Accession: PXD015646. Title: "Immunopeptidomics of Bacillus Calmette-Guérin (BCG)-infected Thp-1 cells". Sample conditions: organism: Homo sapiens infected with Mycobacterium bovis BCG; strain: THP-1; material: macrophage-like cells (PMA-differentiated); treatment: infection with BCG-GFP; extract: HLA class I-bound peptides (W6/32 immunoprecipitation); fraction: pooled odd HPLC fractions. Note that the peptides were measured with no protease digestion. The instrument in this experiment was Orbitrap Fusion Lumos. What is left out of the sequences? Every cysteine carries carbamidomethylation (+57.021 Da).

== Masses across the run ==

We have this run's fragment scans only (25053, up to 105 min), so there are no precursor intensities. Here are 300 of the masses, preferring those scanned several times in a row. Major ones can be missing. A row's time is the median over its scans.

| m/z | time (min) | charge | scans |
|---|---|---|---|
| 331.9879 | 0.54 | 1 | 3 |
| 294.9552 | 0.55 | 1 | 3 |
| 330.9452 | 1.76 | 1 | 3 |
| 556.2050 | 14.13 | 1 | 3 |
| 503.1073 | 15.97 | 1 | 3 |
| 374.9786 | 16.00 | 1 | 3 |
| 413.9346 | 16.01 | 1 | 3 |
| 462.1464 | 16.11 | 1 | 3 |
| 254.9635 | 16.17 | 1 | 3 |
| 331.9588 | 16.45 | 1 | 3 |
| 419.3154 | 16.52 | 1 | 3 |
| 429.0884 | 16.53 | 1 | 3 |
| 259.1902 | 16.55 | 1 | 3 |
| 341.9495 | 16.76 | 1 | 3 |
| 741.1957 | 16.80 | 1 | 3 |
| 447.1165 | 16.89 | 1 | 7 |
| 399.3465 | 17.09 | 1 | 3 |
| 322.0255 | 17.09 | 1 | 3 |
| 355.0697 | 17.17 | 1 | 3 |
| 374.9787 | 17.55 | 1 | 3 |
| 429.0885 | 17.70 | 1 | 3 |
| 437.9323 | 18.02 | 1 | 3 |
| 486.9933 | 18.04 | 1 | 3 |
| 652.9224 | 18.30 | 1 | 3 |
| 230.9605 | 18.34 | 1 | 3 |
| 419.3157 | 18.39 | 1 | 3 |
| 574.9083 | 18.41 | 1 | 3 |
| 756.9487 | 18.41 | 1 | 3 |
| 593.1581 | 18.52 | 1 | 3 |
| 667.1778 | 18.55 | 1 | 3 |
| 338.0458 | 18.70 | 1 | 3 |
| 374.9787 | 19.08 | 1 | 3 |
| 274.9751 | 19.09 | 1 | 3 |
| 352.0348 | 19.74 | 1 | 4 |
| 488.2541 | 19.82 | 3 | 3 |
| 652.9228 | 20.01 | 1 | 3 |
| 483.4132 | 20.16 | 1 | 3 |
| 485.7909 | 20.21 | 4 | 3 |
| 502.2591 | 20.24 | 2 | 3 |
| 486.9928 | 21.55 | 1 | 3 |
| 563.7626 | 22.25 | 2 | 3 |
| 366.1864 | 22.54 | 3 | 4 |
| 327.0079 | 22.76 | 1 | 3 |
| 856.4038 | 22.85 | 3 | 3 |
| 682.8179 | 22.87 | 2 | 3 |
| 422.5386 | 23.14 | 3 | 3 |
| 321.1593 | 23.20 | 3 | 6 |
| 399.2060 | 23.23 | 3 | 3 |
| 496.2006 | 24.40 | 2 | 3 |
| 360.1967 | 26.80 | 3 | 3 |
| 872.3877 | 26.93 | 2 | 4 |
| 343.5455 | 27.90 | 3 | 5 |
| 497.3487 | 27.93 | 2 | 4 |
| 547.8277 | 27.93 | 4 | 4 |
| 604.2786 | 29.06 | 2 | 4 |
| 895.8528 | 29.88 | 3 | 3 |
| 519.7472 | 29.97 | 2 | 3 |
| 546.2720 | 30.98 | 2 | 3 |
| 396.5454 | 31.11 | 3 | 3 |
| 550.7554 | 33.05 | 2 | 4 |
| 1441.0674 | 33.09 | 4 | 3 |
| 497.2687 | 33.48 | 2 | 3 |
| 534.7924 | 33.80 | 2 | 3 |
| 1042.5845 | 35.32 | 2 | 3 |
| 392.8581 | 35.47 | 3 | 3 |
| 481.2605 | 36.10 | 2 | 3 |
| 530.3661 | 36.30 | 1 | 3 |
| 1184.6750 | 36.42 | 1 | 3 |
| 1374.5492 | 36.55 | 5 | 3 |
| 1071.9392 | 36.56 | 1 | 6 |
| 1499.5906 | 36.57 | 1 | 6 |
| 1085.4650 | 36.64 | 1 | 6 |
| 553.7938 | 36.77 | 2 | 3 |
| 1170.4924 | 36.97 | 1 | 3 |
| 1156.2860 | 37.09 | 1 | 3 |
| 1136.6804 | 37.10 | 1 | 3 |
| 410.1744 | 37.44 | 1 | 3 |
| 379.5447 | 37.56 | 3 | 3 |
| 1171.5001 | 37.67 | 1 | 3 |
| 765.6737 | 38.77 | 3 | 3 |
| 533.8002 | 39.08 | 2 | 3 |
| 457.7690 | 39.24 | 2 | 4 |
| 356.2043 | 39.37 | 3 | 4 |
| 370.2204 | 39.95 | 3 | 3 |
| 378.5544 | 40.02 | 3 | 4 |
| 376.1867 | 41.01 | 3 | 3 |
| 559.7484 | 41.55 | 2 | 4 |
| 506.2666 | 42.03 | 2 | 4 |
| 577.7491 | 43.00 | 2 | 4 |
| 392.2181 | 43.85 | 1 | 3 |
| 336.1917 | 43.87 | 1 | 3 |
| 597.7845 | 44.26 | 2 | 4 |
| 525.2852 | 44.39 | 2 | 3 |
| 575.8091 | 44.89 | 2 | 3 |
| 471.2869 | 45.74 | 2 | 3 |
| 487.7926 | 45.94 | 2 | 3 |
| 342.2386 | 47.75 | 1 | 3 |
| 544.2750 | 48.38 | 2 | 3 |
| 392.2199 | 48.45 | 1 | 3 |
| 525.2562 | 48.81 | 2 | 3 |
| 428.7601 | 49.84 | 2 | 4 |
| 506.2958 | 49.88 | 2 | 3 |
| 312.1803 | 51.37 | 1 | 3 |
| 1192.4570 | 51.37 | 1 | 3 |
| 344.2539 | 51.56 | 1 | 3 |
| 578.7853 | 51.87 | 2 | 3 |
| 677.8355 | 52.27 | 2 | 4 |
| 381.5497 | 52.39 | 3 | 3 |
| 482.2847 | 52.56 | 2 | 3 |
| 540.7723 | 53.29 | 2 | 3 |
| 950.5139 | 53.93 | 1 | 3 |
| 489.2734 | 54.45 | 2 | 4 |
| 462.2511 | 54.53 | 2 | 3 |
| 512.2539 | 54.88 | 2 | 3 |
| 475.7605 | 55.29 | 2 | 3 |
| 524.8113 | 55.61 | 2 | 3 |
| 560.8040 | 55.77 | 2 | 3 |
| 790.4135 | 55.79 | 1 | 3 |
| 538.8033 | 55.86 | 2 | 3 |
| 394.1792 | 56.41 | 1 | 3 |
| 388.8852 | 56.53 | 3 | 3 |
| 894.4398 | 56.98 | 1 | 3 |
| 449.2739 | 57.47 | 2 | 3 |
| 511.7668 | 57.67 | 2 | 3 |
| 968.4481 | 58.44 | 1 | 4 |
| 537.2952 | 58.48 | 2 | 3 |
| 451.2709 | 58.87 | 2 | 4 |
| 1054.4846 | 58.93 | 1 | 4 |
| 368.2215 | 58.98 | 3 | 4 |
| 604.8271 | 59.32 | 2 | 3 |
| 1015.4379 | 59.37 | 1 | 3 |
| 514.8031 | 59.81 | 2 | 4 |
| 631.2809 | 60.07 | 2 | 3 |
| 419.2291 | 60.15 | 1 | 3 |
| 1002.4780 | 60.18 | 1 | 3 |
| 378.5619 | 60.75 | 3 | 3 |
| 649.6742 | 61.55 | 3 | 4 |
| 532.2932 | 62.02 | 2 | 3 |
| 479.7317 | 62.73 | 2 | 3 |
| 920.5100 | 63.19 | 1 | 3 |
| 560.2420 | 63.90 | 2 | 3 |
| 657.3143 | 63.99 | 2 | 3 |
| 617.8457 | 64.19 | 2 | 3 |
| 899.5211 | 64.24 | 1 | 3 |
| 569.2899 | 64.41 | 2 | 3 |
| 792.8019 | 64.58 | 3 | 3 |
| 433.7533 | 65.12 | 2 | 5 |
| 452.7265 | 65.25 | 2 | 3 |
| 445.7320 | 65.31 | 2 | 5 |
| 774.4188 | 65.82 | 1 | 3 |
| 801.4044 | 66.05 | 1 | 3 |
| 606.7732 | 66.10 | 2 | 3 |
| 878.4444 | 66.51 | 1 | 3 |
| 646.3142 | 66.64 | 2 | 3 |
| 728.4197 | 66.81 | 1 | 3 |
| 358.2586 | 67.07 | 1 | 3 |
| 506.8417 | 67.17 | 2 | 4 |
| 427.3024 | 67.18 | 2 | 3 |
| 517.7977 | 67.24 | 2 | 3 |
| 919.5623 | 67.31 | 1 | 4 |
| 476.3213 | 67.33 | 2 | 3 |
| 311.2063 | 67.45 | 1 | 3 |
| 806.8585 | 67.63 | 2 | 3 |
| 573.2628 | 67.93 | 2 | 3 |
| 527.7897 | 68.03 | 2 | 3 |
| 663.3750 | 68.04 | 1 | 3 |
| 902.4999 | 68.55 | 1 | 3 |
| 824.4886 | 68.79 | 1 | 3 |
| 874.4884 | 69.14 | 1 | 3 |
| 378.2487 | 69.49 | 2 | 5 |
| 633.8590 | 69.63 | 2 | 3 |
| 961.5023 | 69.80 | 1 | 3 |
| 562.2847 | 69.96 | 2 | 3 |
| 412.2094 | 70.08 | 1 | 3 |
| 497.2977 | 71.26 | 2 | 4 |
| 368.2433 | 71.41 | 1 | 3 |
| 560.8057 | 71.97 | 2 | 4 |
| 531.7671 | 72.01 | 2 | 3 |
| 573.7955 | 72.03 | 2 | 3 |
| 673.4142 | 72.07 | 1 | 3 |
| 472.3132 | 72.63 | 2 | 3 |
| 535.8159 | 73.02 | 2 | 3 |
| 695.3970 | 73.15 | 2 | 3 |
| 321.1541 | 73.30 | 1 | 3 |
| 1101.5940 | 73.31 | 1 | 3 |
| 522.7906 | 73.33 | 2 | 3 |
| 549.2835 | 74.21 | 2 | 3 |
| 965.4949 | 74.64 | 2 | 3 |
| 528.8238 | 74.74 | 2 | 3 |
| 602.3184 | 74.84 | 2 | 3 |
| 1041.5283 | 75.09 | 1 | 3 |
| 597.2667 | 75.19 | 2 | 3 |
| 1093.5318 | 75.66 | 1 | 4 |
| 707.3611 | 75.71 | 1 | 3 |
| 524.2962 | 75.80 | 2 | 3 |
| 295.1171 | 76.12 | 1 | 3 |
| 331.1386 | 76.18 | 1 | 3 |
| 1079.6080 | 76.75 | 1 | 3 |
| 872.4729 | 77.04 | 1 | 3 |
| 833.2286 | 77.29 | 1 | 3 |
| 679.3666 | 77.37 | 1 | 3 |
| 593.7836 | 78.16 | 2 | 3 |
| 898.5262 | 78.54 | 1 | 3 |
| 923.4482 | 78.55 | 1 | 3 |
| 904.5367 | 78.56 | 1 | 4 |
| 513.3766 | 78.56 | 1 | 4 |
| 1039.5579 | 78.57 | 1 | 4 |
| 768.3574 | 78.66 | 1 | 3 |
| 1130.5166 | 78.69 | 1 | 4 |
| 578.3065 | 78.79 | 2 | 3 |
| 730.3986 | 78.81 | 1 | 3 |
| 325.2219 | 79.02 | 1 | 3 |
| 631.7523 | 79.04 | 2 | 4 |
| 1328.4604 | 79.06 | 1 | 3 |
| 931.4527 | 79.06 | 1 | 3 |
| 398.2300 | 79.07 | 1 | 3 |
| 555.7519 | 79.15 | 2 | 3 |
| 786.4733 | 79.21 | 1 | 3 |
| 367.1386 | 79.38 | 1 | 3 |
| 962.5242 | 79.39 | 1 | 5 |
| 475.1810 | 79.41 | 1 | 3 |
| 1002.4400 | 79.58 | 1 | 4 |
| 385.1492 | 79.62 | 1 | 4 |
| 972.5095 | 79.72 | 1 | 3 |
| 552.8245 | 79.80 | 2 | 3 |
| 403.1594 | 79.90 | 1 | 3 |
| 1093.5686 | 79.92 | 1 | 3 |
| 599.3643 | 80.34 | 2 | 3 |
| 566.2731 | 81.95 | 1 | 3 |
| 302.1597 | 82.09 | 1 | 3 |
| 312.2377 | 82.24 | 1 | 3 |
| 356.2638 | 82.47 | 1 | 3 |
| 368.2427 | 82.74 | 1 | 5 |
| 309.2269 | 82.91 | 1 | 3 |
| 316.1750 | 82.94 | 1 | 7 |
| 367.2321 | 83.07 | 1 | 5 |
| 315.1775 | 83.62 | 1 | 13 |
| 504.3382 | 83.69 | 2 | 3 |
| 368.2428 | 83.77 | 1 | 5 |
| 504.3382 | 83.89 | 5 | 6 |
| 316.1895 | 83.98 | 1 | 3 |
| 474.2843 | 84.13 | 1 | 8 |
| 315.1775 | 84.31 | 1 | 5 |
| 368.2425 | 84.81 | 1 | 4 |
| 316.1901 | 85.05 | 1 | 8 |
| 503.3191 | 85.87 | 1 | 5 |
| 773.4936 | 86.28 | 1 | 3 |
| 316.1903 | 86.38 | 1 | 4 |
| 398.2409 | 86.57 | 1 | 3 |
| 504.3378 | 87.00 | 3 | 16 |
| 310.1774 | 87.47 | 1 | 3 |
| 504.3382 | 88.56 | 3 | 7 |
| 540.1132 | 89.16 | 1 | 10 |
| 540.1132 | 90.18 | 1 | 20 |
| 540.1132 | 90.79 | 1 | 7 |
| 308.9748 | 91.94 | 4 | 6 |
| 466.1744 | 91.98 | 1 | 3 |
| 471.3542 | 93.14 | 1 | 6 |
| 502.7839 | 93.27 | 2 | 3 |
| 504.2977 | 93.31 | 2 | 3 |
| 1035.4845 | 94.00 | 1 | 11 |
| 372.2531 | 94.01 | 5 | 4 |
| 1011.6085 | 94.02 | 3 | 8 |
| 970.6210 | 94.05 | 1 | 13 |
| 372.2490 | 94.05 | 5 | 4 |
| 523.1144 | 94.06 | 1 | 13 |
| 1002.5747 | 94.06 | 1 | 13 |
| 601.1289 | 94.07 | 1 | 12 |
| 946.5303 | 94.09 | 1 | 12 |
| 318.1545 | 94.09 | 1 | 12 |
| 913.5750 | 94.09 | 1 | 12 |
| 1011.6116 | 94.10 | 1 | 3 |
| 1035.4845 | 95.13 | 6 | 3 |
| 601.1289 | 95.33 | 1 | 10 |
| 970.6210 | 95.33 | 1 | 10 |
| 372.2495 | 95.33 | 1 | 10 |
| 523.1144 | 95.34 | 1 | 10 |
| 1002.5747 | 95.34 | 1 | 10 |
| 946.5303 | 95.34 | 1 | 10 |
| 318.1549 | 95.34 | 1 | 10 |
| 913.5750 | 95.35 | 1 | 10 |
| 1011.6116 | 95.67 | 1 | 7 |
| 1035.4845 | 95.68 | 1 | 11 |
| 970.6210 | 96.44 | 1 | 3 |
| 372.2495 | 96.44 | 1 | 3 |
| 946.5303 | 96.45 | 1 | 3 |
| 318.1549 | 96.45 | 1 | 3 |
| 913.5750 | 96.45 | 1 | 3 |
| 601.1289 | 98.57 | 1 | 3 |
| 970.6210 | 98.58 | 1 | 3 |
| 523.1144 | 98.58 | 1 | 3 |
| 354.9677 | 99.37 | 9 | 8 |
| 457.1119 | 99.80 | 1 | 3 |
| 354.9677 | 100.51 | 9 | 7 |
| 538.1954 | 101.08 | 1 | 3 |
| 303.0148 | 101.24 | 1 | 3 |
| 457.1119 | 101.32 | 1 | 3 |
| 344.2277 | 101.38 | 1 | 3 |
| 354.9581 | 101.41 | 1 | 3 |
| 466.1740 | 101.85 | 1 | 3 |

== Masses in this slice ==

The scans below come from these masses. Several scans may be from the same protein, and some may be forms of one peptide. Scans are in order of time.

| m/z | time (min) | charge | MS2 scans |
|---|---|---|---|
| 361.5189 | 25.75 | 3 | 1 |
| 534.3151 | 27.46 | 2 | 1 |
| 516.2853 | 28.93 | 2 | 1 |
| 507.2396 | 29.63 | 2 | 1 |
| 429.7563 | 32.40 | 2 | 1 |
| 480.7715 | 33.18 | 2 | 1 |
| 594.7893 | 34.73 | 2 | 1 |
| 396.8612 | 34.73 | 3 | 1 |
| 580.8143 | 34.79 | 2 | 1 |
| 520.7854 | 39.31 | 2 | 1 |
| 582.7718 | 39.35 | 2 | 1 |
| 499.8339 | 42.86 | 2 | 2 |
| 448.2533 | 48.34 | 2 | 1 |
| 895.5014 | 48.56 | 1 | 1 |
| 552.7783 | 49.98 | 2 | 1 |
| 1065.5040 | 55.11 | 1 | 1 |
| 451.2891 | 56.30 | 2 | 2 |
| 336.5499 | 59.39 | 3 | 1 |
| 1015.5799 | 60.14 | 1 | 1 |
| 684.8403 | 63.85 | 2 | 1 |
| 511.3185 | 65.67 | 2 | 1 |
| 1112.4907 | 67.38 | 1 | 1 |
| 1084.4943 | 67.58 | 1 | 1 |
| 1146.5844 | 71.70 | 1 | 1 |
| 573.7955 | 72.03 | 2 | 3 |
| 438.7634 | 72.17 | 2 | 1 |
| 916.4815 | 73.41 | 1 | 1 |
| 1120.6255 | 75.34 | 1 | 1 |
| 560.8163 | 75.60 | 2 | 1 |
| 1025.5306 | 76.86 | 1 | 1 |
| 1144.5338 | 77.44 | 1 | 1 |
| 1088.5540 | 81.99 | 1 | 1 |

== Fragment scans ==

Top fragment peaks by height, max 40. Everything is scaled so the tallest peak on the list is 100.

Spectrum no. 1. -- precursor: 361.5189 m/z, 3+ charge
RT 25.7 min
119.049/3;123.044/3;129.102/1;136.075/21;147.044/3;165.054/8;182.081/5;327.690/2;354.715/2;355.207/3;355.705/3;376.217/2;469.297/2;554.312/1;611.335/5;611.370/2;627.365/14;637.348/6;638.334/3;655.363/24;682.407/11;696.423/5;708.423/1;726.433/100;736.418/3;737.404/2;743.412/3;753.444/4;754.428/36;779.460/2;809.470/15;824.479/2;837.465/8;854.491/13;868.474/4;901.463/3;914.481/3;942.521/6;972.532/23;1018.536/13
Interpreted peaks:
mz,ion
182.081,y1
554.312,b5
655.363,b6
754.428,b7
901.463,b8
637.348,b6-H2O
638.334,b6-NH3
736.418,b7-H2O
737.404,b7-NH3
837.465,b8-CH4SO
627.365,a6
726.433,a7
136.075,imm. Y
Suggested sequence: SPRRGTVM[Oxidation]Y
How sure: near certain
Other contenders: none
Source protein: Tubulin-folding cofactor B (TBCB, Q99426, Homo sapiens)

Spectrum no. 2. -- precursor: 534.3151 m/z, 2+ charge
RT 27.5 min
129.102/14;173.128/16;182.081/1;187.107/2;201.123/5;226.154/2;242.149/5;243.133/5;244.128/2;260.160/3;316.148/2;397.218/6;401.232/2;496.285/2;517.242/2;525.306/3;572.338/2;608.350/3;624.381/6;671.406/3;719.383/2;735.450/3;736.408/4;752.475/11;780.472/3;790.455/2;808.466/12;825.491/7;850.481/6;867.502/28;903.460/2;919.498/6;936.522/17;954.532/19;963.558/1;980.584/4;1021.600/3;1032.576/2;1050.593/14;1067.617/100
Interpreted peaks:
mz,ion
260.160,y2
397.218,y3
496.285,y4
624.381,y5
752.475,y6
867.502,y7
980.584,y8
201.123,b2
316.148,b3
572.338,b5
671.406,b6
808.466,b7
936.522,b8
242.149,y2-H2O
243.133,y2-NH3
735.450,y6-NH3
850.481,y7-NH3
963.558,y8-NH3
790.455,b7-H2O
919.498,b8-NH3
173.128,a2
780.472,a7
525.306,precursor-H2O 2+
1067.617,precursor
244.128,internal-DK
Suggested sequence: SLDKKVHQL
How sure: near certain
Other contenders: none
Source protein: Protein furry homolog-like (FRYL, O94915, Homo sapiens)

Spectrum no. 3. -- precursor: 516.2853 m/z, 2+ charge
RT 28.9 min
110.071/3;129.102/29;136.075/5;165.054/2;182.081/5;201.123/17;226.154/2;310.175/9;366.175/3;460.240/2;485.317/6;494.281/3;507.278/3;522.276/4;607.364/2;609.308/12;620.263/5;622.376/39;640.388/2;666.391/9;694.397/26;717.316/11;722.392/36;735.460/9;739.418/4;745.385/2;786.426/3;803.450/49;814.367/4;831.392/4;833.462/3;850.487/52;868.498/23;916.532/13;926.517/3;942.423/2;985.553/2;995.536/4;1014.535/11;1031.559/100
Interpreted peaks:
mz,ion
182.081,y1
310.175,y2
666.391,y5
803.450,y6
916.532,y7
366.175,b3
522.276,b4
609.308,b5
722.392,b6
850.487,b7
786.426,y6-NH3
833.462,b7-NH3
201.123,a2
494.281,a4
694.397,a6
507.278,precursor-H2O 2+
1031.559,precursor
485.317,internal-RSIK
110.071,imm. H
136.075,imm. Y
Suggested sequence: DIHRSIKY
How sure: near certain
Other contenders: none
Source protein: YTH domain-containing family protein 2 (YTHDF2, Q9Y5A9, Homo sapiens) (or a close relative)

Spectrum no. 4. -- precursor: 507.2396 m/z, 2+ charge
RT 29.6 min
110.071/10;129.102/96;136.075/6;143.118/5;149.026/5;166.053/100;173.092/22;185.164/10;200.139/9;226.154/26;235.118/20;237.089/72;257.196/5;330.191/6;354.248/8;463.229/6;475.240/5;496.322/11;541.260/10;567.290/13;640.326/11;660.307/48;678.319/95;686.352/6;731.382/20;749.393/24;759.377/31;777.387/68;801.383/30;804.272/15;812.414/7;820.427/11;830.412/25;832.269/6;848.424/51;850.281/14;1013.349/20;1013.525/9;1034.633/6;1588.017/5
Interpreted peaks:
mz,ion
166.053,y1
237.089,y2
235.118,b2
463.229,b4
678.319,b6
777.387,b7
848.424,b8
173.092,y2-CH4SO
812.414,y8-CH4SO
330.191,b3-H2O
660.307,b6-H2O
759.377,b7-H2O
830.412,b8-H2O
749.393,a7
820.427,a8
475.240,precursor-CH4SO 2+
541.260,internal-PIDSQ
640.326,internal-PIDSQV
110.071,imm. H
Suggested sequence: HPIDSQVAM[Oxidation]
How sure: near certain
Other contenders: none
Source protein: Protein diaphanous homolog 2 (DIAPH2, O60879, Homo sapiens)

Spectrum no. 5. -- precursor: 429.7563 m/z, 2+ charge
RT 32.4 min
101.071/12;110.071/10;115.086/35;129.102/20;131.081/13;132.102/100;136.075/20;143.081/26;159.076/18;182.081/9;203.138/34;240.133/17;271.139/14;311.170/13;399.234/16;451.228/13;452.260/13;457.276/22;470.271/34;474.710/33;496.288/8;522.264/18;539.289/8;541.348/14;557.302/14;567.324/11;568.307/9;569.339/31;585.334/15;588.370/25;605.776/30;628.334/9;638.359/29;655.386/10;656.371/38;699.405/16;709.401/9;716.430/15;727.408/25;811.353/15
Interpreted peaks:
mz,ion
132.102,y1
203.138,y2
588.370,y6
716.430,y7
143.081,b2
271.139,b3
399.234,b4
470.271,b5
569.339,b6
656.371,b7
727.408,b8
699.405,y7-NH3
452.260,b5-H2O
638.359,b7-H2O
709.401,b8-H2O
115.086,a2
541.348,a6
131.081,internal-SA-CO
159.076,internal-SA
101.071,imm. Q
Suggested sequence: AAQKAVSAL
How sure: near certain
Other contenders: none
Source protein: RNA-binding motif, single-stranded-interacting protein 1 (RBMS1, P29558, Homo sapiens)

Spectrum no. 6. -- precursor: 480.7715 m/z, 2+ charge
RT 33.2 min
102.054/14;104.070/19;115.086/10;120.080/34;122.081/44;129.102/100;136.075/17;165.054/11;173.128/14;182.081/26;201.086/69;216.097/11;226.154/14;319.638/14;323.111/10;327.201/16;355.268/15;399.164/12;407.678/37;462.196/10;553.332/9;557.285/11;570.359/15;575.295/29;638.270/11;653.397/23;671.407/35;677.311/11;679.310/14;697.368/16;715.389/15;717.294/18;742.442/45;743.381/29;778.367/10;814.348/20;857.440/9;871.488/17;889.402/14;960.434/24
Interpreted peaks:
mz,ion
355.268,b3
570.359,b5
671.407,b6
742.442,b7
871.488,b8
201.086,y2-H2O
553.332,b5-NH3
653.397,b6-H2O
327.201,b6-H2O 2+
102.054,imm. E
Suggested sequence: KLITNTAEA
How sure: near certain
Other contenders: none
Source protein: ATPase family AAA domain-containing protein 2 (ATAD2, Q6PL18, Homo sapiens)

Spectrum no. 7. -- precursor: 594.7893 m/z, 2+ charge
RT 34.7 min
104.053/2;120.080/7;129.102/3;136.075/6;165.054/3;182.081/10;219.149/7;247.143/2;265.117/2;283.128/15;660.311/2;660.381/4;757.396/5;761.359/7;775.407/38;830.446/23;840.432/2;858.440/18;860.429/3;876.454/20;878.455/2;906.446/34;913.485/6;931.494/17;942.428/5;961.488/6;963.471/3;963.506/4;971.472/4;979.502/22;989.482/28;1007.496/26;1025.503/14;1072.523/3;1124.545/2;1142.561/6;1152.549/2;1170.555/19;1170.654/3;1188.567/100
Interpreted peaks:
mz,ion
182.081,y1
283.128,y2
942.428,y7
247.143,b2
660.381,b5
775.407,b6
906.446,b7
1007.496,b8
265.117,y2-H2O
757.396,b6-H2O
989.482,b8-H2O
219.149,a2
878.455,a7
979.502,a8
1188.567,precursor
104.053,imm. M
120.080,imm. F
136.075,imm. Y
Suggested sequence: FVRKEDMTY
How sure: near certain
Other contenders: none
Source protein: Serine/arginine-rich splicing factor 1 (SRSF1, Q07955, Homo sapiens)

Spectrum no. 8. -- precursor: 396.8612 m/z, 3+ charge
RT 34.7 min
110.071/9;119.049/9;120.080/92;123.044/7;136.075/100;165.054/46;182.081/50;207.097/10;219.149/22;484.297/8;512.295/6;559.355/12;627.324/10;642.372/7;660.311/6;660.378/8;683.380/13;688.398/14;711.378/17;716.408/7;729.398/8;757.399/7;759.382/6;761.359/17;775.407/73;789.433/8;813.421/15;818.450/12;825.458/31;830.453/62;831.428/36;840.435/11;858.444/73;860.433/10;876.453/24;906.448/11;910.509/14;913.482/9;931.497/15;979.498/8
The same neutral mass as scan 7, in a different charge state and at about the same time. Shared peaks include scan 7's b5, b6, b7 and y1.
Interpreted peaks:
mz,ion
182.081,y1
660.378,b5
775.407,b6
906.448,b7
642.372,b5-H2O
757.399,b6-H2O
219.149,a2
120.080,imm. F
136.075,imm. Y
Suggested sequence: FVRKEDMTY
How sure: near certain
Other contenders: none
Source protein: Serine/arginine-rich splicing factor 1 (SRSF1, Q07955, Homo sapiens)

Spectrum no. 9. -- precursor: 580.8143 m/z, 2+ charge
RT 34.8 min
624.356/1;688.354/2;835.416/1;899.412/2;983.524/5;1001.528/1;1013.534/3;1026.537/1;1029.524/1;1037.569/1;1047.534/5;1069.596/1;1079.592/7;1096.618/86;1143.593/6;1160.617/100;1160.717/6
Interpreted peaks: no assignments
Suggested sequence: unidentified

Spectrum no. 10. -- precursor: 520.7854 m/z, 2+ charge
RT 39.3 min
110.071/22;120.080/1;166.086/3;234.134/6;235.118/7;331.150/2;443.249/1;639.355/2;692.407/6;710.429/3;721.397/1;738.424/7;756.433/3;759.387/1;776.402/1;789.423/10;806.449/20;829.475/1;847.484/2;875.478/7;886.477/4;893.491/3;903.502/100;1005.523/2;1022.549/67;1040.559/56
Interpreted peaks:
mz,ion
166.086,y1
692.407,y6
806.449,y7
903.502,y8
235.118,b2
875.478,b8
789.423,y7-NH3
886.477,y8-NH3
443.249,y8-H2O 2+
331.150,b3-H2O
759.387,b7-NH3
847.484,a8
1040.559,precursor
639.355,internal-PNTRIG
110.071,imm. H
120.080,imm. F
Suggested sequence: HPNTRIGVF
How sure: near certain
Other contenders: none
Source protein: NADPH oxidase 2 (CYBB, P04839, Homo sapiens)

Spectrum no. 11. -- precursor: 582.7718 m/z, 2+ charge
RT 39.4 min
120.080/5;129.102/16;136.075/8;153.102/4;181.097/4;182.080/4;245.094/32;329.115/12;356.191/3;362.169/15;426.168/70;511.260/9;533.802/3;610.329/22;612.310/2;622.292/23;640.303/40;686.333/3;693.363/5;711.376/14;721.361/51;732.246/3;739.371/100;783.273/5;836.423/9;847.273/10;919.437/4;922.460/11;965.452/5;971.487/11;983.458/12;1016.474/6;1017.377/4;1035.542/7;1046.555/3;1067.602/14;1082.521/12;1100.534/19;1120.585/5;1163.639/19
Interpreted peaks:
mz,ion
182.080,y1
329.115,y2
426.168,y3
511.260,b4
640.303,b5
739.371,b6
836.423,b7
983.458,b8
362.169,y3-CH4SO
971.487,y8-CH4SO
622.292,b5-H2O
721.361,b6-H2O
965.452,b8-H2O
612.310,a5
711.376,a6
245.094,internal-PM[Oxidation]
610.329,internal-PRQEV
136.075,imm. Y
Suggested sequence: EPRQEVPM[Oxidation]Y
How sure: near certain
Other contenders: none
Source protein: Constitutive coactivator of peroxisome proliferator-activated receptor gamma (FAM120B, Q96EK7, Homo sapiens)

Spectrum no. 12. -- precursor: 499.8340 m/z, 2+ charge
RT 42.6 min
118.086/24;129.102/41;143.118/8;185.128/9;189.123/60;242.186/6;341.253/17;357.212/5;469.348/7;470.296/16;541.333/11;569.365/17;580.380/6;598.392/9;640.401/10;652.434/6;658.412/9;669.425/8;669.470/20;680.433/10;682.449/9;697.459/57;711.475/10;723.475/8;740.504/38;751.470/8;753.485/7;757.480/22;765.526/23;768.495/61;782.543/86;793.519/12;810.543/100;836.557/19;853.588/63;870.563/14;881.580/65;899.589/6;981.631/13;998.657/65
Interpreted peaks:
mz,ion
118.086,y1
189.123,y2
658.412,y6
757.480,y7
870.563,y8
242.186,b2
341.253,b3
469.348,b4
598.392,b5
697.459,b6
810.543,b7
881.580,b8
640.401,y6-H2O
580.380,b5-H2O
680.433,b6-NH3
793.519,b7-NH3
782.543,a7
853.588,a8
998.657,precursor
185.128,internal-IA
357.212,internal-VKE
470.296,internal-LVKE
Suggested sequence: KLVKEVIAV
How sure: near certain
Other contenders: none
Source protein: Electron transfer flavoprotein subunit beta (ETFB, P38117, Homo sapiens)

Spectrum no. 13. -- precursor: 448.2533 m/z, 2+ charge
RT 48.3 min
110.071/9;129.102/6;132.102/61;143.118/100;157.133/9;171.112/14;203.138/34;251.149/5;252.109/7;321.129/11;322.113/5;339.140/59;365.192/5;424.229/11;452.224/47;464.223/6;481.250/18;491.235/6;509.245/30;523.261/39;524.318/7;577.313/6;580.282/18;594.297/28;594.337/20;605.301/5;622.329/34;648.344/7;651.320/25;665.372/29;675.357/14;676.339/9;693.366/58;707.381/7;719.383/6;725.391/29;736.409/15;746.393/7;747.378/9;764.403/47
Interpreted peaks:
mz,ion
132.102,y1
203.138,y2
524.318,y5
725.391,y7
171.112,b2
509.245,b5
622.329,b6
693.366,b7
764.403,b8
707.381,y7-H2O
491.235,b5-H2O
605.301,b6-NH3
675.357,b7-H2O
676.339,b7-NH3
746.393,b8-H2O
747.378,b8-NH3
143.118,a2
481.250,a5
594.337,a6
665.372,a7
736.409,a8
251.149,internal-HI
252.109,internal-NH
321.129,internal-SNH-H2O
339.140,internal-SNH
365.192,internal-NHI
452.224,internal-LSNH
110.071,imm. H
Suggested sequence: GLSNHIAAL
How sure: near certain
Other contenders: none
Source protein: ATPase family AAA domain-containing protein 2 (ATAD2, Q6PL18, Homo sapiens)

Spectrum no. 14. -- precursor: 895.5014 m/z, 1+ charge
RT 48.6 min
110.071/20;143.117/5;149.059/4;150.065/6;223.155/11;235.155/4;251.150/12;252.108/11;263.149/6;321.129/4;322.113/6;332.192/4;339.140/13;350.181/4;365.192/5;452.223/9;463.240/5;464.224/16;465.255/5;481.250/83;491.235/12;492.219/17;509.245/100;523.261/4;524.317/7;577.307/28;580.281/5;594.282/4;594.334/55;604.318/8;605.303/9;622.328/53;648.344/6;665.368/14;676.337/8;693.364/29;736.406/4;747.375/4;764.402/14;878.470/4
The same neutral mass as scan 13, at another charge and at about the same time. Recurring here: scan 13's b5, b6, b7, b8 and y5.
Interpreted peaks:
mz,ion
524.317,y5
509.245,b5
622.328,b6
693.364,b7
764.402,b8
491.235,b5-H2O
492.219,b5-NH3
604.318,b6-H2O
605.303,b6-NH3
676.337,b7-NH3
747.375,b8-NH3
143.117,a2
481.250,a5
594.334,a6
665.368,a7
736.406,a8
878.470,precursor-NH3
223.155,internal-HI-CO
251.150,internal-HI
252.108,internal-NH
321.129,internal-SNH-H2O
339.140,internal-SNH
365.192,internal-NHI
452.223,internal-LSNH
110.071,imm. H
Suggested sequence: GLSNHIAAL
How sure: near certain
Other contenders: none
Source protein: ATPase family AAA domain-containing protein 2 (ATAD2, Q6PL18, Homo sapiens)

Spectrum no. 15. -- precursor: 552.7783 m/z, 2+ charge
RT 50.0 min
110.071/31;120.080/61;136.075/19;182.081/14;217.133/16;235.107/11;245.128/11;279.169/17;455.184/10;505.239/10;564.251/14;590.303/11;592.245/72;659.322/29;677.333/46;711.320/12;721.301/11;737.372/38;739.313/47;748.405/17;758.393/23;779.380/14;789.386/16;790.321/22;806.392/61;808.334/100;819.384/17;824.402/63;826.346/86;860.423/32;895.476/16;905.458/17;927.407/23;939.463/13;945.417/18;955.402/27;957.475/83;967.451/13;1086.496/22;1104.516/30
Interpreted peaks:
mz,ion
182.081,y1
505.239,y4
789.386,y7
860.423,y8
957.475,y9
245.128,b2
737.372,b7
824.402,b8
939.463,y9-H2O
806.392,b8-H2O
905.458,b9-H2O
217.133,a2
590.303,internal-PANVAH
110.071,imm. H
120.080,imm. F
136.075,imm. Y
Suggested sequence: FPANVAHSVY
How sure: near certain
Other contenders: none
Source protein: PRELI domain-containing protein 1, mitochondrial (PRELID1, Q9Y255, Homo sapiens)

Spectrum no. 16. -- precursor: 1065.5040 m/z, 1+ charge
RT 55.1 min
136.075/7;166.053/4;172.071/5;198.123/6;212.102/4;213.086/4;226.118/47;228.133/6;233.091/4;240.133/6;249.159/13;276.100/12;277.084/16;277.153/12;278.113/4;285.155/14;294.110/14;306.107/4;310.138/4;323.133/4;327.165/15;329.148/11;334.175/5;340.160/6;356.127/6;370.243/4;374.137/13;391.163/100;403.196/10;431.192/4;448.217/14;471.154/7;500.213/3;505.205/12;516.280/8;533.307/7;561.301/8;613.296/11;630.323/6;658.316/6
Interpreted peaks:
mz,ion
166.053,y1
294.110,y2
391.163,y3
505.205,y4
277.153,b2
334.175,b3
448.217,b4
561.301,b5
276.100,y2-H2O
327.165,y3-CH4SO
431.192,b4-NH3
658.316,b6-NH3
249.159,a2
533.307,a5
172.071,internal-GN
198.123,internal-PQ-CO
212.102,internal-NP
226.118,internal-PQ
228.133,internal-NI
285.155,internal-LGN
340.160,internal-NPQ
136.075,imm. Y
Suggested sequence: YLGNINPQM[Oxidation]
How sure: near certain
Other contenders: none
Source protein: U2 snRNP-associated SURP motif-containing protein (U2SURP, O15042, Homo sapiens)

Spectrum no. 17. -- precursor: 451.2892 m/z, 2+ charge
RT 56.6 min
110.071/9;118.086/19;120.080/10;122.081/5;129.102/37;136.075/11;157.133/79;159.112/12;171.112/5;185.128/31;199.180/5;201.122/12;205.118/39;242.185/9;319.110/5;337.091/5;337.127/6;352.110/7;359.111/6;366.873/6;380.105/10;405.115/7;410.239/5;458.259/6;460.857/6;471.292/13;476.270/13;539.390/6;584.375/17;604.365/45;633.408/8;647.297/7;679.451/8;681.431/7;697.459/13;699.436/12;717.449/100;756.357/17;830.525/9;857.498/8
Interpreted peaks:
mz,ion
118.086,y1
205.118,y2
476.270,y5
604.365,y6
717.449,y7
830.525,y8
185.128,b2
539.390,b5
697.459,b7
458.259,y5-H2O
699.436,y7-H2O
679.451,b7-H2O
157.133,a2
171.112,internal-LG
242.185,internal-LK
Suggested sequence: ALLKLGTSV
How sure: near certain
Other contenders: none
Source protein: Neurabin-2 (PPP1R9B, Q96SB3, Homo sapiens)

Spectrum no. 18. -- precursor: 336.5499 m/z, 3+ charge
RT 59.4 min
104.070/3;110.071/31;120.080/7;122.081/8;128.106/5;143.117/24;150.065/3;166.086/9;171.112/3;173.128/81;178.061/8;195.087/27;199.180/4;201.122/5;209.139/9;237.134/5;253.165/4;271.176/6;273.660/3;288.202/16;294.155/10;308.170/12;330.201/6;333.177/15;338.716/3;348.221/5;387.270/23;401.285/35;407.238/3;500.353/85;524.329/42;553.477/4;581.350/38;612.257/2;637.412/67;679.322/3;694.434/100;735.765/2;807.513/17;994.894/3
Interpreted peaks:
mz,ion
288.202,y2
401.285,y3
500.353,y4
637.412,y5
694.434,y6
807.513,y7
201.122,b2
271.176,y2-NH3
173.128,a2
143.117,internal-LG-CO
171.112,internal-LG
195.087,internal-GH
209.139,internal-HV-CO
237.134,internal-HV
294.155,internal-GHV
308.170,internal-LGH
407.238,internal-LGHV
110.071,imm. H
Suggested sequence: SLLGHVIRL
How sure: likely
Other contenders: LSLLGHVIR (long shot)
The fragments do not clearly separate these candidates.
Source protein: Hamartin (TSC1, Q92574, Homo sapiens), if the peptide is right

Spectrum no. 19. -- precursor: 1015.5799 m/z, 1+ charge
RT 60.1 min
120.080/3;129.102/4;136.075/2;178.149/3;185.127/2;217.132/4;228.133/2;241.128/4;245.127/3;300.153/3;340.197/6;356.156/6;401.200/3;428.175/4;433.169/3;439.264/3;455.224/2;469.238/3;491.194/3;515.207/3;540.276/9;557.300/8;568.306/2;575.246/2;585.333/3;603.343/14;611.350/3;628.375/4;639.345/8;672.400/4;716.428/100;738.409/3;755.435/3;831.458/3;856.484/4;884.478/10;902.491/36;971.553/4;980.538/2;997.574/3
Interpreted peaks:
mz,ion
716.428,y6
831.458,y7
185.127,b2
300.153,b3
401.200,b4
557.300,b5
755.435,b7
884.478,b8
540.276,b5-NH3
639.345,b6-NH3
738.409,b7-NH3
856.484,a8
Suggested sequence: ALDTRVVEL
How sure: near certain
Other contenders: none
Source protein: C-type lectin domain family 11 member A (CLEC11A, Q9Y240, Homo sapiens)

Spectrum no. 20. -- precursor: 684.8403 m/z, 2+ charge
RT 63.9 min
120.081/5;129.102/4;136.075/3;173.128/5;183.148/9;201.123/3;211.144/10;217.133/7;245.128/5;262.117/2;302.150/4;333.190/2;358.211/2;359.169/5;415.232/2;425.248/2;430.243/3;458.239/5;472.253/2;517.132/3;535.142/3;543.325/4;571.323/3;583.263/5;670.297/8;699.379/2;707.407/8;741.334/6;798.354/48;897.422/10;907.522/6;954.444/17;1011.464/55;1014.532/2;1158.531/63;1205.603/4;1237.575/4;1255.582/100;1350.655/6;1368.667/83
Interpreted peaks:
mz,ion
583.263,y5
670.297,y6
741.334,y7
798.354,y8
897.422,y9
954.444,y10
1011.464,y11
1158.531,y12
1255.582,y13
211.144,b2
358.211,b3
415.232,b4
472.253,b5
571.323,b6
699.379,b8
1237.575,y13-H2O
183.148,a2
543.325,a6
1368.667,precursor
217.133,internal-PF-CO
245.128,internal-PF
262.117,internal-FGG
302.150,internal-PFG
359.169,internal-PFGG
458.239,internal-PFGGV
120.081,imm. F
136.075,imm. Y
Suggested sequence: LPFGGVGASGMGRY
How sure: near certain
Other contenders: none
Source protein: Aldehyde dehydrogenase family 3 member B1 (ALDH3B1, P43353, Homo sapiens)

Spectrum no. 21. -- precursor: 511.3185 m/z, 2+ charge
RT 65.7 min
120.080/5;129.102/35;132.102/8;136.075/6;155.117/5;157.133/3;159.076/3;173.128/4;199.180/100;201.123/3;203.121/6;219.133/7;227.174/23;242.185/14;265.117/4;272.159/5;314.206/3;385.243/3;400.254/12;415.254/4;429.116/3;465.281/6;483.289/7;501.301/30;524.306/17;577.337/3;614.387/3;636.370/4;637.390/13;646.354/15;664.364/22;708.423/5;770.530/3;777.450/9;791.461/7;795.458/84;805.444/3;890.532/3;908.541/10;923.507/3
Interpreted peaks:
mz,ion
132.102,y1
524.306,y4
637.390,y5
708.423,y6
795.458,y7
908.541,y8
227.174,b2
314.206,b3
385.243,b4
890.532,b8
777.450,y7-H2O
199.180,a2
159.076,internal-SA
173.128,internal-IS-CO
201.123,internal-IS
242.185,internal-LK
265.117,internal-TY
272.159,internal-ISA
400.254,internal-SALK
136.075,imm. Y
Suggested sequence: IISALKTYL
How sure: near certain
Other contenders: none
Source protein: Prostaglandin E synthase 2 (PTGES2, Q9H7Z7, Homo sapiens)

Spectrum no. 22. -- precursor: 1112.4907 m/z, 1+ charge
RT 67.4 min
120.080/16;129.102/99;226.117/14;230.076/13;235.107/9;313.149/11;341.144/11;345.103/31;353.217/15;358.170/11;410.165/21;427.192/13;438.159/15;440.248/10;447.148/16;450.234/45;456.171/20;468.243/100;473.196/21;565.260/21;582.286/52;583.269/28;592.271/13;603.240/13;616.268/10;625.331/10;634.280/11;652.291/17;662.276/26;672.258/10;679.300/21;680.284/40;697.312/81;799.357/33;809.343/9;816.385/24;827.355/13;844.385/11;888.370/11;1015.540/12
Interpreted peaks:
mz,ion
888.370,y7
353.217,b3
468.243,b4
582.286,b5
697.312,b6
844.385,b7
450.234,b4-H2O
565.260,b5-NH3
679.300,b6-H2O
680.284,b6-NH3
827.355,b7-NH3
440.248,a4
816.385,a7
230.076,internal-DN
235.107,internal-FS
345.103,internal-DND
358.170,internal-KDN
473.196,internal-KDND
120.080,imm. F
Suggested sequence: [Gln->pyro-Glu]-QIKDNDFSY
How sure: near certain
Other contenders: none
Source protein: General transcription factor 3C polypeptide 6 (GTF3C6, Q969F1, Homo sapiens)

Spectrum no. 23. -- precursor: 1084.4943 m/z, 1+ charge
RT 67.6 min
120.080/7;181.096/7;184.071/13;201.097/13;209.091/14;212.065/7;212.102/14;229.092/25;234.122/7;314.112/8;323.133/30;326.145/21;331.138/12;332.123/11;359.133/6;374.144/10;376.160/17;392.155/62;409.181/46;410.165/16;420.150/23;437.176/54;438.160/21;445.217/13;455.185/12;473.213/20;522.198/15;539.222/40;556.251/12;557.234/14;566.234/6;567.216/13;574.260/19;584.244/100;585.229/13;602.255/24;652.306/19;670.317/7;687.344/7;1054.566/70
Interpreted peaks:
mz,ion
455.185,b4
602.255,b5
437.176,b4-H2O
438.160,b4-NH3
584.244,b5-H2O
585.229,b5-NH3
574.260,a5
326.145,internal-PNN
376.160,internal-NNF
473.213,internal-PNNF
120.080,imm. F
Suggested sequence: EPNNFISTY
How sure: very likely
Other contenders: none
Source protein: Ribonuclease P protein subunit p40 (RPP40, O75818, Homo sapiens)

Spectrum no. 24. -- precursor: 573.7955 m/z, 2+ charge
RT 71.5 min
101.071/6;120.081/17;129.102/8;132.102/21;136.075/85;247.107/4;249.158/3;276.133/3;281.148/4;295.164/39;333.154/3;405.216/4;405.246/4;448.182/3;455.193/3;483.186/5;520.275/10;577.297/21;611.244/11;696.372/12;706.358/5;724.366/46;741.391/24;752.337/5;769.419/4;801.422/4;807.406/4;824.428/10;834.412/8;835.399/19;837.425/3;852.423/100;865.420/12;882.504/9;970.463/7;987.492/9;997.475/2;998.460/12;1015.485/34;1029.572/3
Interpreted peaks:
mz,ion
132.102,y1
295.164,y2
405.246,b3
520.275,b4
577.297,b5
724.366,b6
852.423,b7
1015.485,b8
706.358,b6-H2O
834.412,b7-H2O
835.399,b7-NH3
997.475,b8-H2O
998.460,b8-NH3
696.372,a6
824.428,a7
987.492,a8
276.133,internal-FQ
333.154,internal-GFQ
448.182,internal-DGFQ
483.186,internal-YDGF
101.071,imm. Q
120.081,imm. F
136.075,imm. Y
Suggested sequence: KLYDGFQYL
How sure: near certain
Other contenders: none
Source protein: Phosphatidylinositol 4-kinase beta (PI4KB, Q9UBF8, Homo sapiens)

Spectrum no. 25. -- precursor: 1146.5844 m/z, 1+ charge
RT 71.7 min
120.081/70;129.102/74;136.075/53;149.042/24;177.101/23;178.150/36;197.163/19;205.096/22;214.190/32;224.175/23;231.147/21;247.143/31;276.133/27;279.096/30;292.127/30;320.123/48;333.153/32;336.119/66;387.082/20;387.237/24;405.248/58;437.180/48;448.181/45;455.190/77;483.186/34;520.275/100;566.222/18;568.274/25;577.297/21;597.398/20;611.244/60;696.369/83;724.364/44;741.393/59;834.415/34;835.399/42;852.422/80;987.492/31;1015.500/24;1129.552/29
Same neutral mass as scan 24, at another charge and at about the same time. Shared peaks include that scan's b3, b4, b5, b6 and b7.
Interpreted peaks:
mz,ion
405.248,b3
520.275,b4
577.297,b5
724.364,b6
852.422,b7
834.415,b7-H2O
835.399,b7-NH3
214.190,a2
696.369,a6
1129.552,precursor-NH3
320.123,internal-DGF
333.153,internal-GFQ
336.119,internal-YDG
448.181,internal-DGFQ
483.186,internal-YDGF
120.081,imm. F
136.075,imm. Y
Suggested sequence: KLYDGFQYL
How sure: near certain
Other contenders: none
Source protein: Phosphatidylinositol 4-kinase beta (PI4KB, Q9UBF8, Homo sapiens)

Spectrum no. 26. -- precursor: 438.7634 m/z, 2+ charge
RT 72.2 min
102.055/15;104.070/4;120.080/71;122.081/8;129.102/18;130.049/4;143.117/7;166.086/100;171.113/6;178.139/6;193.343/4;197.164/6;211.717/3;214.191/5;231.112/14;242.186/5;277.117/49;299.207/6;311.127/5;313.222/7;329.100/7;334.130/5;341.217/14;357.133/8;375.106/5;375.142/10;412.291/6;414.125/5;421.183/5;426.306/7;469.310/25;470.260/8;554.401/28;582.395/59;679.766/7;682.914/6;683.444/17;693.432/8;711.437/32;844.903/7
Interpreted peaks:
mz,ion
166.086,y1
242.186,b2
299.207,b3
412.291,b4
469.310,b5
582.395,b6
711.437,b7
277.117,y2-H2O
693.432,b7-H2O
214.191,a2
554.401,a6
683.444,a7
143.117,internal-LG-CO
171.113,internal-LG
341.217,internal-LGLG
102.055,imm. E
120.080,imm. F
Suggested sequence: KLGLGLEF
How sure: near certain
Other contenders: none
Source protein: Non-selective voltage-gated ion channel VDAC1 (VDAC1, P21796, Homo sapiens)

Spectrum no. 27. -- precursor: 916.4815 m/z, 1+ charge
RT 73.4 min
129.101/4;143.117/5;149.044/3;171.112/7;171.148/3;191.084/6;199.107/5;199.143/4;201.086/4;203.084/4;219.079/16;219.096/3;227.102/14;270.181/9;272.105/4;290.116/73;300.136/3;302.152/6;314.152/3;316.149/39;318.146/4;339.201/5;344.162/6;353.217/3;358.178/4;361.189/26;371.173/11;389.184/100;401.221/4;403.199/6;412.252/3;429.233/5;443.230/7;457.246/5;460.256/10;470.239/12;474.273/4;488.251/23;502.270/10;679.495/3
Interpreted peaks:
mz,ion
219.096,y2
316.149,y3
429.233,y4
219.079,b2
290.116,b3
389.184,b4
488.251,b5
201.086,y2-H2O
371.173,b4-H2O
470.239,b5-H2O
191.084,a2
361.189,a4
460.256,a5
143.117,internal-AV-CO
171.112,internal-AV
171.148,internal-VV-CO
199.107,internal-PE-CO
199.143,internal-VV
203.084,internal-MA
227.102,internal-PE
270.181,internal-AVV
302.152,internal-MAV
401.221,internal-MAVV
Suggested sequence: SMAVVIPEA
How sure: near certain
Other contenders: none
Source protein: SEC14-like protein 1 (SEC14L1, Q92503, Homo sapiens)

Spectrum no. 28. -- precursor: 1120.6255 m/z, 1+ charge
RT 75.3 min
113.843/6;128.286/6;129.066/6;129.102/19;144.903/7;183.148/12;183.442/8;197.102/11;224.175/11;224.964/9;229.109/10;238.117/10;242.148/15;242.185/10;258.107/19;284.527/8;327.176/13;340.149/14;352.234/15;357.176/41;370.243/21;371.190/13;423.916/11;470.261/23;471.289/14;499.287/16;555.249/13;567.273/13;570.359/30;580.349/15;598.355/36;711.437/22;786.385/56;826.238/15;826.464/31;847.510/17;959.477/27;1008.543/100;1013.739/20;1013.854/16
Interpreted peaks:
mz,ion
242.185,b2
370.243,b3
499.287,b4
598.355,b5
711.437,b6
826.464,b7
580.349,b5-H2O
471.289,a4
570.359,a5
Suggested sequence: KLQEVLDYL
How sure: near certain
Other contenders: none
Source protein: NEDD8-activating enzyme E1 catalytic subunit (UBA3, Q8TBC4, Homo sapiens)

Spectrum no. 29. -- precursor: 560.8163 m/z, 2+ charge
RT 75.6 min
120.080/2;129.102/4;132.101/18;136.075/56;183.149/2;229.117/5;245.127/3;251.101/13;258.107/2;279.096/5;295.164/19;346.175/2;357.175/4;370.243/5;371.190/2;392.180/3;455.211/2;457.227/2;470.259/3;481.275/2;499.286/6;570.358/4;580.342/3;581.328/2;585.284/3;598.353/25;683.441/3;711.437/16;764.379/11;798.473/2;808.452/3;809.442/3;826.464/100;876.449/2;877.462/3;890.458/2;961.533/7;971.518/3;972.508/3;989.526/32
Same neutral mass as scan 28, at another charge and at about the same time. Shared peaks include scan 28's b3, b4, b5, b6 and b7.
Interpreted peaks:
mz,ion
132.101,y1
295.164,y2
370.243,b3
499.286,b4
598.353,b5
711.437,b6
826.464,b7
989.526,b8
392.180,y3-H2O
481.275,b4-H2O
580.342,b5-H2O
581.328,b5-NH3
808.452,b7-H2O
809.442,b7-NH3
971.518,b8-H2O
972.508,b8-NH3
570.358,a5
683.441,a6
798.473,a7
961.533,a8
229.117,internal-EV
251.101,internal-DY-CO
258.107,internal-QE
279.096,internal-DY
357.175,internal-QEV
371.190,internal-LQE
457.227,internal-EVLD
470.259,internal-LQEV
136.075,imm. Y
Suggested sequence: KLQEVLDYL
How sure: near certain
Other contenders: none
Source protein: NEDD8-activating enzyme E1 catalytic subunit (UBA3, Q8TBC4, Homo sapiens)

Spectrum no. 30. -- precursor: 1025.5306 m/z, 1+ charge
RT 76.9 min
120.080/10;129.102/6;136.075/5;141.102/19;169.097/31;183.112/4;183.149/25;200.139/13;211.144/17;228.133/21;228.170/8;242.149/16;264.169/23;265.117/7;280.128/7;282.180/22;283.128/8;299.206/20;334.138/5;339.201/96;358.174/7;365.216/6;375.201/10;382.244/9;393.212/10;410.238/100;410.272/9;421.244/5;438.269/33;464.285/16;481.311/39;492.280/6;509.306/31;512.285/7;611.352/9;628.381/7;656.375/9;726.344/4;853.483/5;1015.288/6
Interpreted peaks:
mz,ion
283.128,y2
169.097,b2
282.180,b3
410.238,b4
509.306,b5
656.375,b6
265.117,y2-H2O
726.344,y6-H2O
393.212,b4-NH3
492.280,b5-NH3
141.102,a2
382.244,a4
481.311,a5
628.381,a6
339.201,internal-PIQ
375.201,internal-QVF
438.269,internal-PIQV
120.080,imm. F
136.075,imm. Y
Suggested sequence: APIQVFSTY
How sure: near certain
Other contenders: none
Source protein: Neurabin-2 (PPP1R9B, Q96SB3, Homo sapiens)

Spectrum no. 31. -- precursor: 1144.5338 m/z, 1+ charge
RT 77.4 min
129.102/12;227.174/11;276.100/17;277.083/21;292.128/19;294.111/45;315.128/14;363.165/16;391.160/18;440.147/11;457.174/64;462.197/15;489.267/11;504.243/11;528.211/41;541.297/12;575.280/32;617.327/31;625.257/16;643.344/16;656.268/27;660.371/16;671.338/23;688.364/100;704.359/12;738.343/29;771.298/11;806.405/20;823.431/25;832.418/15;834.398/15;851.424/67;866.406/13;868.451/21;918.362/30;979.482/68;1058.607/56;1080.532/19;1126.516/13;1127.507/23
Interpreted peaks:
mz,ion
294.111,y2
457.174,y3
528.211,y4
656.268,y5
771.298,y6
918.362,y7
227.174,b2
489.267,b4
617.327,b5
688.364,b6
851.424,b7
979.482,b8
276.100,y2-H2O
671.338,b6-NH3
834.398,b7-NH3
660.371,a6
823.431,a7
1080.532,precursor-CH4SO
1126.516,precursor-H2O
1127.507,precursor-NH3
292.128,internal-YQ
315.128,internal-DQA
363.165,internal-QAY
391.160,internal-FDQ
462.197,internal-FDQA
504.243,internal-LFDQ
Suggested sequence: LLFDQAYQM[Oxidation]
How sure: near certain
Other contenders: none
Source protein: ATPase family AAA domain-containing protein 2 (ATAD2, Q6PL18, Homo sapiens)

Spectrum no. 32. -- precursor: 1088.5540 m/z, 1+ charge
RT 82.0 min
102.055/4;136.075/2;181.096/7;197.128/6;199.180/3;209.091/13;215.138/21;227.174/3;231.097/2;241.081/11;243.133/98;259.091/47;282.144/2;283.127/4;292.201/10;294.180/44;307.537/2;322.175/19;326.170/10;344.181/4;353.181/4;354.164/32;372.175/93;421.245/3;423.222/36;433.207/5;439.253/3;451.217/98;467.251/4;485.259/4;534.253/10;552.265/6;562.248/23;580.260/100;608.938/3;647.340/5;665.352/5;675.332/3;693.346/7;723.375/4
Interpreted peaks:
mz,ion
283.127,y2
209.091,b2
322.175,b3
451.217,b4
580.260,b5
693.346,b6
433.207,b4-H2O
562.248,b5-H2O
675.332,b6-H2O
181.096,a2
294.180,a3
423.222,a4
552.265,a5
665.352,a6
197.128,internal-IT-H2O
199.180,internal-II-CO
215.138,internal-IT
227.174,internal-II
231.097,internal-EE-CO
241.081,internal-EE-H2O
243.133,internal-LE
259.091,internal-EE
354.164,internal-LEE-H2O
372.175,internal-LEE
485.259,internal-LEEI
102.055,imm. E
136.075,imm. Y
Suggested sequence: [Gln->pyro-Glu]-QPLEEIITY
How sure: near certain
Other contenders: none
Source protein: Prostaglandin E synthase 2 (PTGES2, Q9H7Z7, Homo sapiens)

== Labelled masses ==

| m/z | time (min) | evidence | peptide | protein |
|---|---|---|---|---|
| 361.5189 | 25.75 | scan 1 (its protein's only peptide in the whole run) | SPRRGTVM[Oxidation]Y | TBCB (rests on one peptide) |
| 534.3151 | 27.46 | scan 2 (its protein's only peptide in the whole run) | SLDKKVHQL | FRYL (rests on one peptide) |
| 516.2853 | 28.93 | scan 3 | DIHRSIKY | YTHDF2 (or a close relative) |
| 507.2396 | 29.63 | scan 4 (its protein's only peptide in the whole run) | HPIDSQVAM[Oxidation] | DIAPH2 (rests on one peptide) |
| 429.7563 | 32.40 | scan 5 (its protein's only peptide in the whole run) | AAQKAVSAL | RBMS1 (rests on one peptide) |
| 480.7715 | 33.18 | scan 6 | KLITNTAEA | ATAD2 |
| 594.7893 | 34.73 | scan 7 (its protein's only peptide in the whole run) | FVRKEDMTY | SRSF1 (rests on one peptide) |
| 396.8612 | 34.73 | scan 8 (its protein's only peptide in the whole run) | FVRKEDMTY | SRSF1 (rests on one peptide) |
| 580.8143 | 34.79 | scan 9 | unlabelled | - |
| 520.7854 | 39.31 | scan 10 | HPNTRIGVF | CYBB |
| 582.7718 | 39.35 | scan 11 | EPRQEVPM[Oxidation]Y | FAM120B |
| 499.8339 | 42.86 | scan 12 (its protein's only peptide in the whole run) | KLVKEVIAV | ETFB (rests on one peptide) |
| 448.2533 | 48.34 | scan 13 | GLSNHIAAL | ATAD2 |
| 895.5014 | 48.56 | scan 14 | GLSNHIAAL | ATAD2 |
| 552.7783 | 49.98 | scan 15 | FPANVAHSVY | PRELID1 |
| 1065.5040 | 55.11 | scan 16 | YLGNINPQM[Oxidation] | U2SURP |
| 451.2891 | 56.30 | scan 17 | ALLKLGTSV | PPP1R9B |
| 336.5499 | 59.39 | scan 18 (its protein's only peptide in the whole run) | SLLGHVIRL (uncertain) | TSC1, if the peptide is right (rests on one peptide) |
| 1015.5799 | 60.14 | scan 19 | ALDTRVVEL | CLEC11A |
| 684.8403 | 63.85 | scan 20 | LPFGGVGASGMGRY | ALDH3B1 |
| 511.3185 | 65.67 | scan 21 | IISALKTYL | PTGES2 |
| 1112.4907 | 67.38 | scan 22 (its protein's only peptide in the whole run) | [Gln->pyro-Glu]-QIKDNDFSY | GTF3C6 (rests on one peptide) |
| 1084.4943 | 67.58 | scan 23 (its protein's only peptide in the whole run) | EPNNFISTY | RPP40 (rests on one peptide) |
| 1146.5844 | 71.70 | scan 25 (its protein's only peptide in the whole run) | KLYDGFQYL | PI4KB (rests on one peptide) |
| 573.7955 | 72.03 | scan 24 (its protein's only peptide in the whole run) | KLYDGFQYL | PI4KB (rests on one peptide) |
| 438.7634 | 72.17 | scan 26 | KLGLGLEF | VDAC1 |
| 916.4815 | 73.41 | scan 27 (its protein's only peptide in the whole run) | SMAVVIPEA | SEC14L1 (rests on one peptide) |
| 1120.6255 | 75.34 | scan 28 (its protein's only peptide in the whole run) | KLQEVLDYL | UBA3 (rests on one peptide) |
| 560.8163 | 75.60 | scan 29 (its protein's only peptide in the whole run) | KLQEVLDYL | UBA3 (rests on one peptide) |
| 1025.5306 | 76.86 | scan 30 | APIQVFSTY | PPP1R9B |
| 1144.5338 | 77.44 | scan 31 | LLFDQAYQM[Oxidation] | ATAD2 |
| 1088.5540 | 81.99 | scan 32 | [Gln->pyro-Glu]-QPLEEIITY | PTGES2 |

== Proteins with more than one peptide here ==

- Scans 6, 13, 14 and 31: 3 peptides of ATPase family AAA domain-containing protein 2 (ATAD2, Q6PL18, Homo sapiens). These scans cover residues 175-183, 430-438 and 515-523 of its 1390 residues.
- Scans 17 and 30: 2 peptides of Neurabin-2 (PPP1R9B, Q96SB3, Homo sapiens). These scans cover residues 109-117 and 454-462 of its 817 residues.
- Scans 21 and 32: 2 peptides of Prostaglandin E synthase 2 (PTGES2, Q9H7Z7, Homo sapiens). These scans cover residues 168-176 and 180-188 of its 377 residues.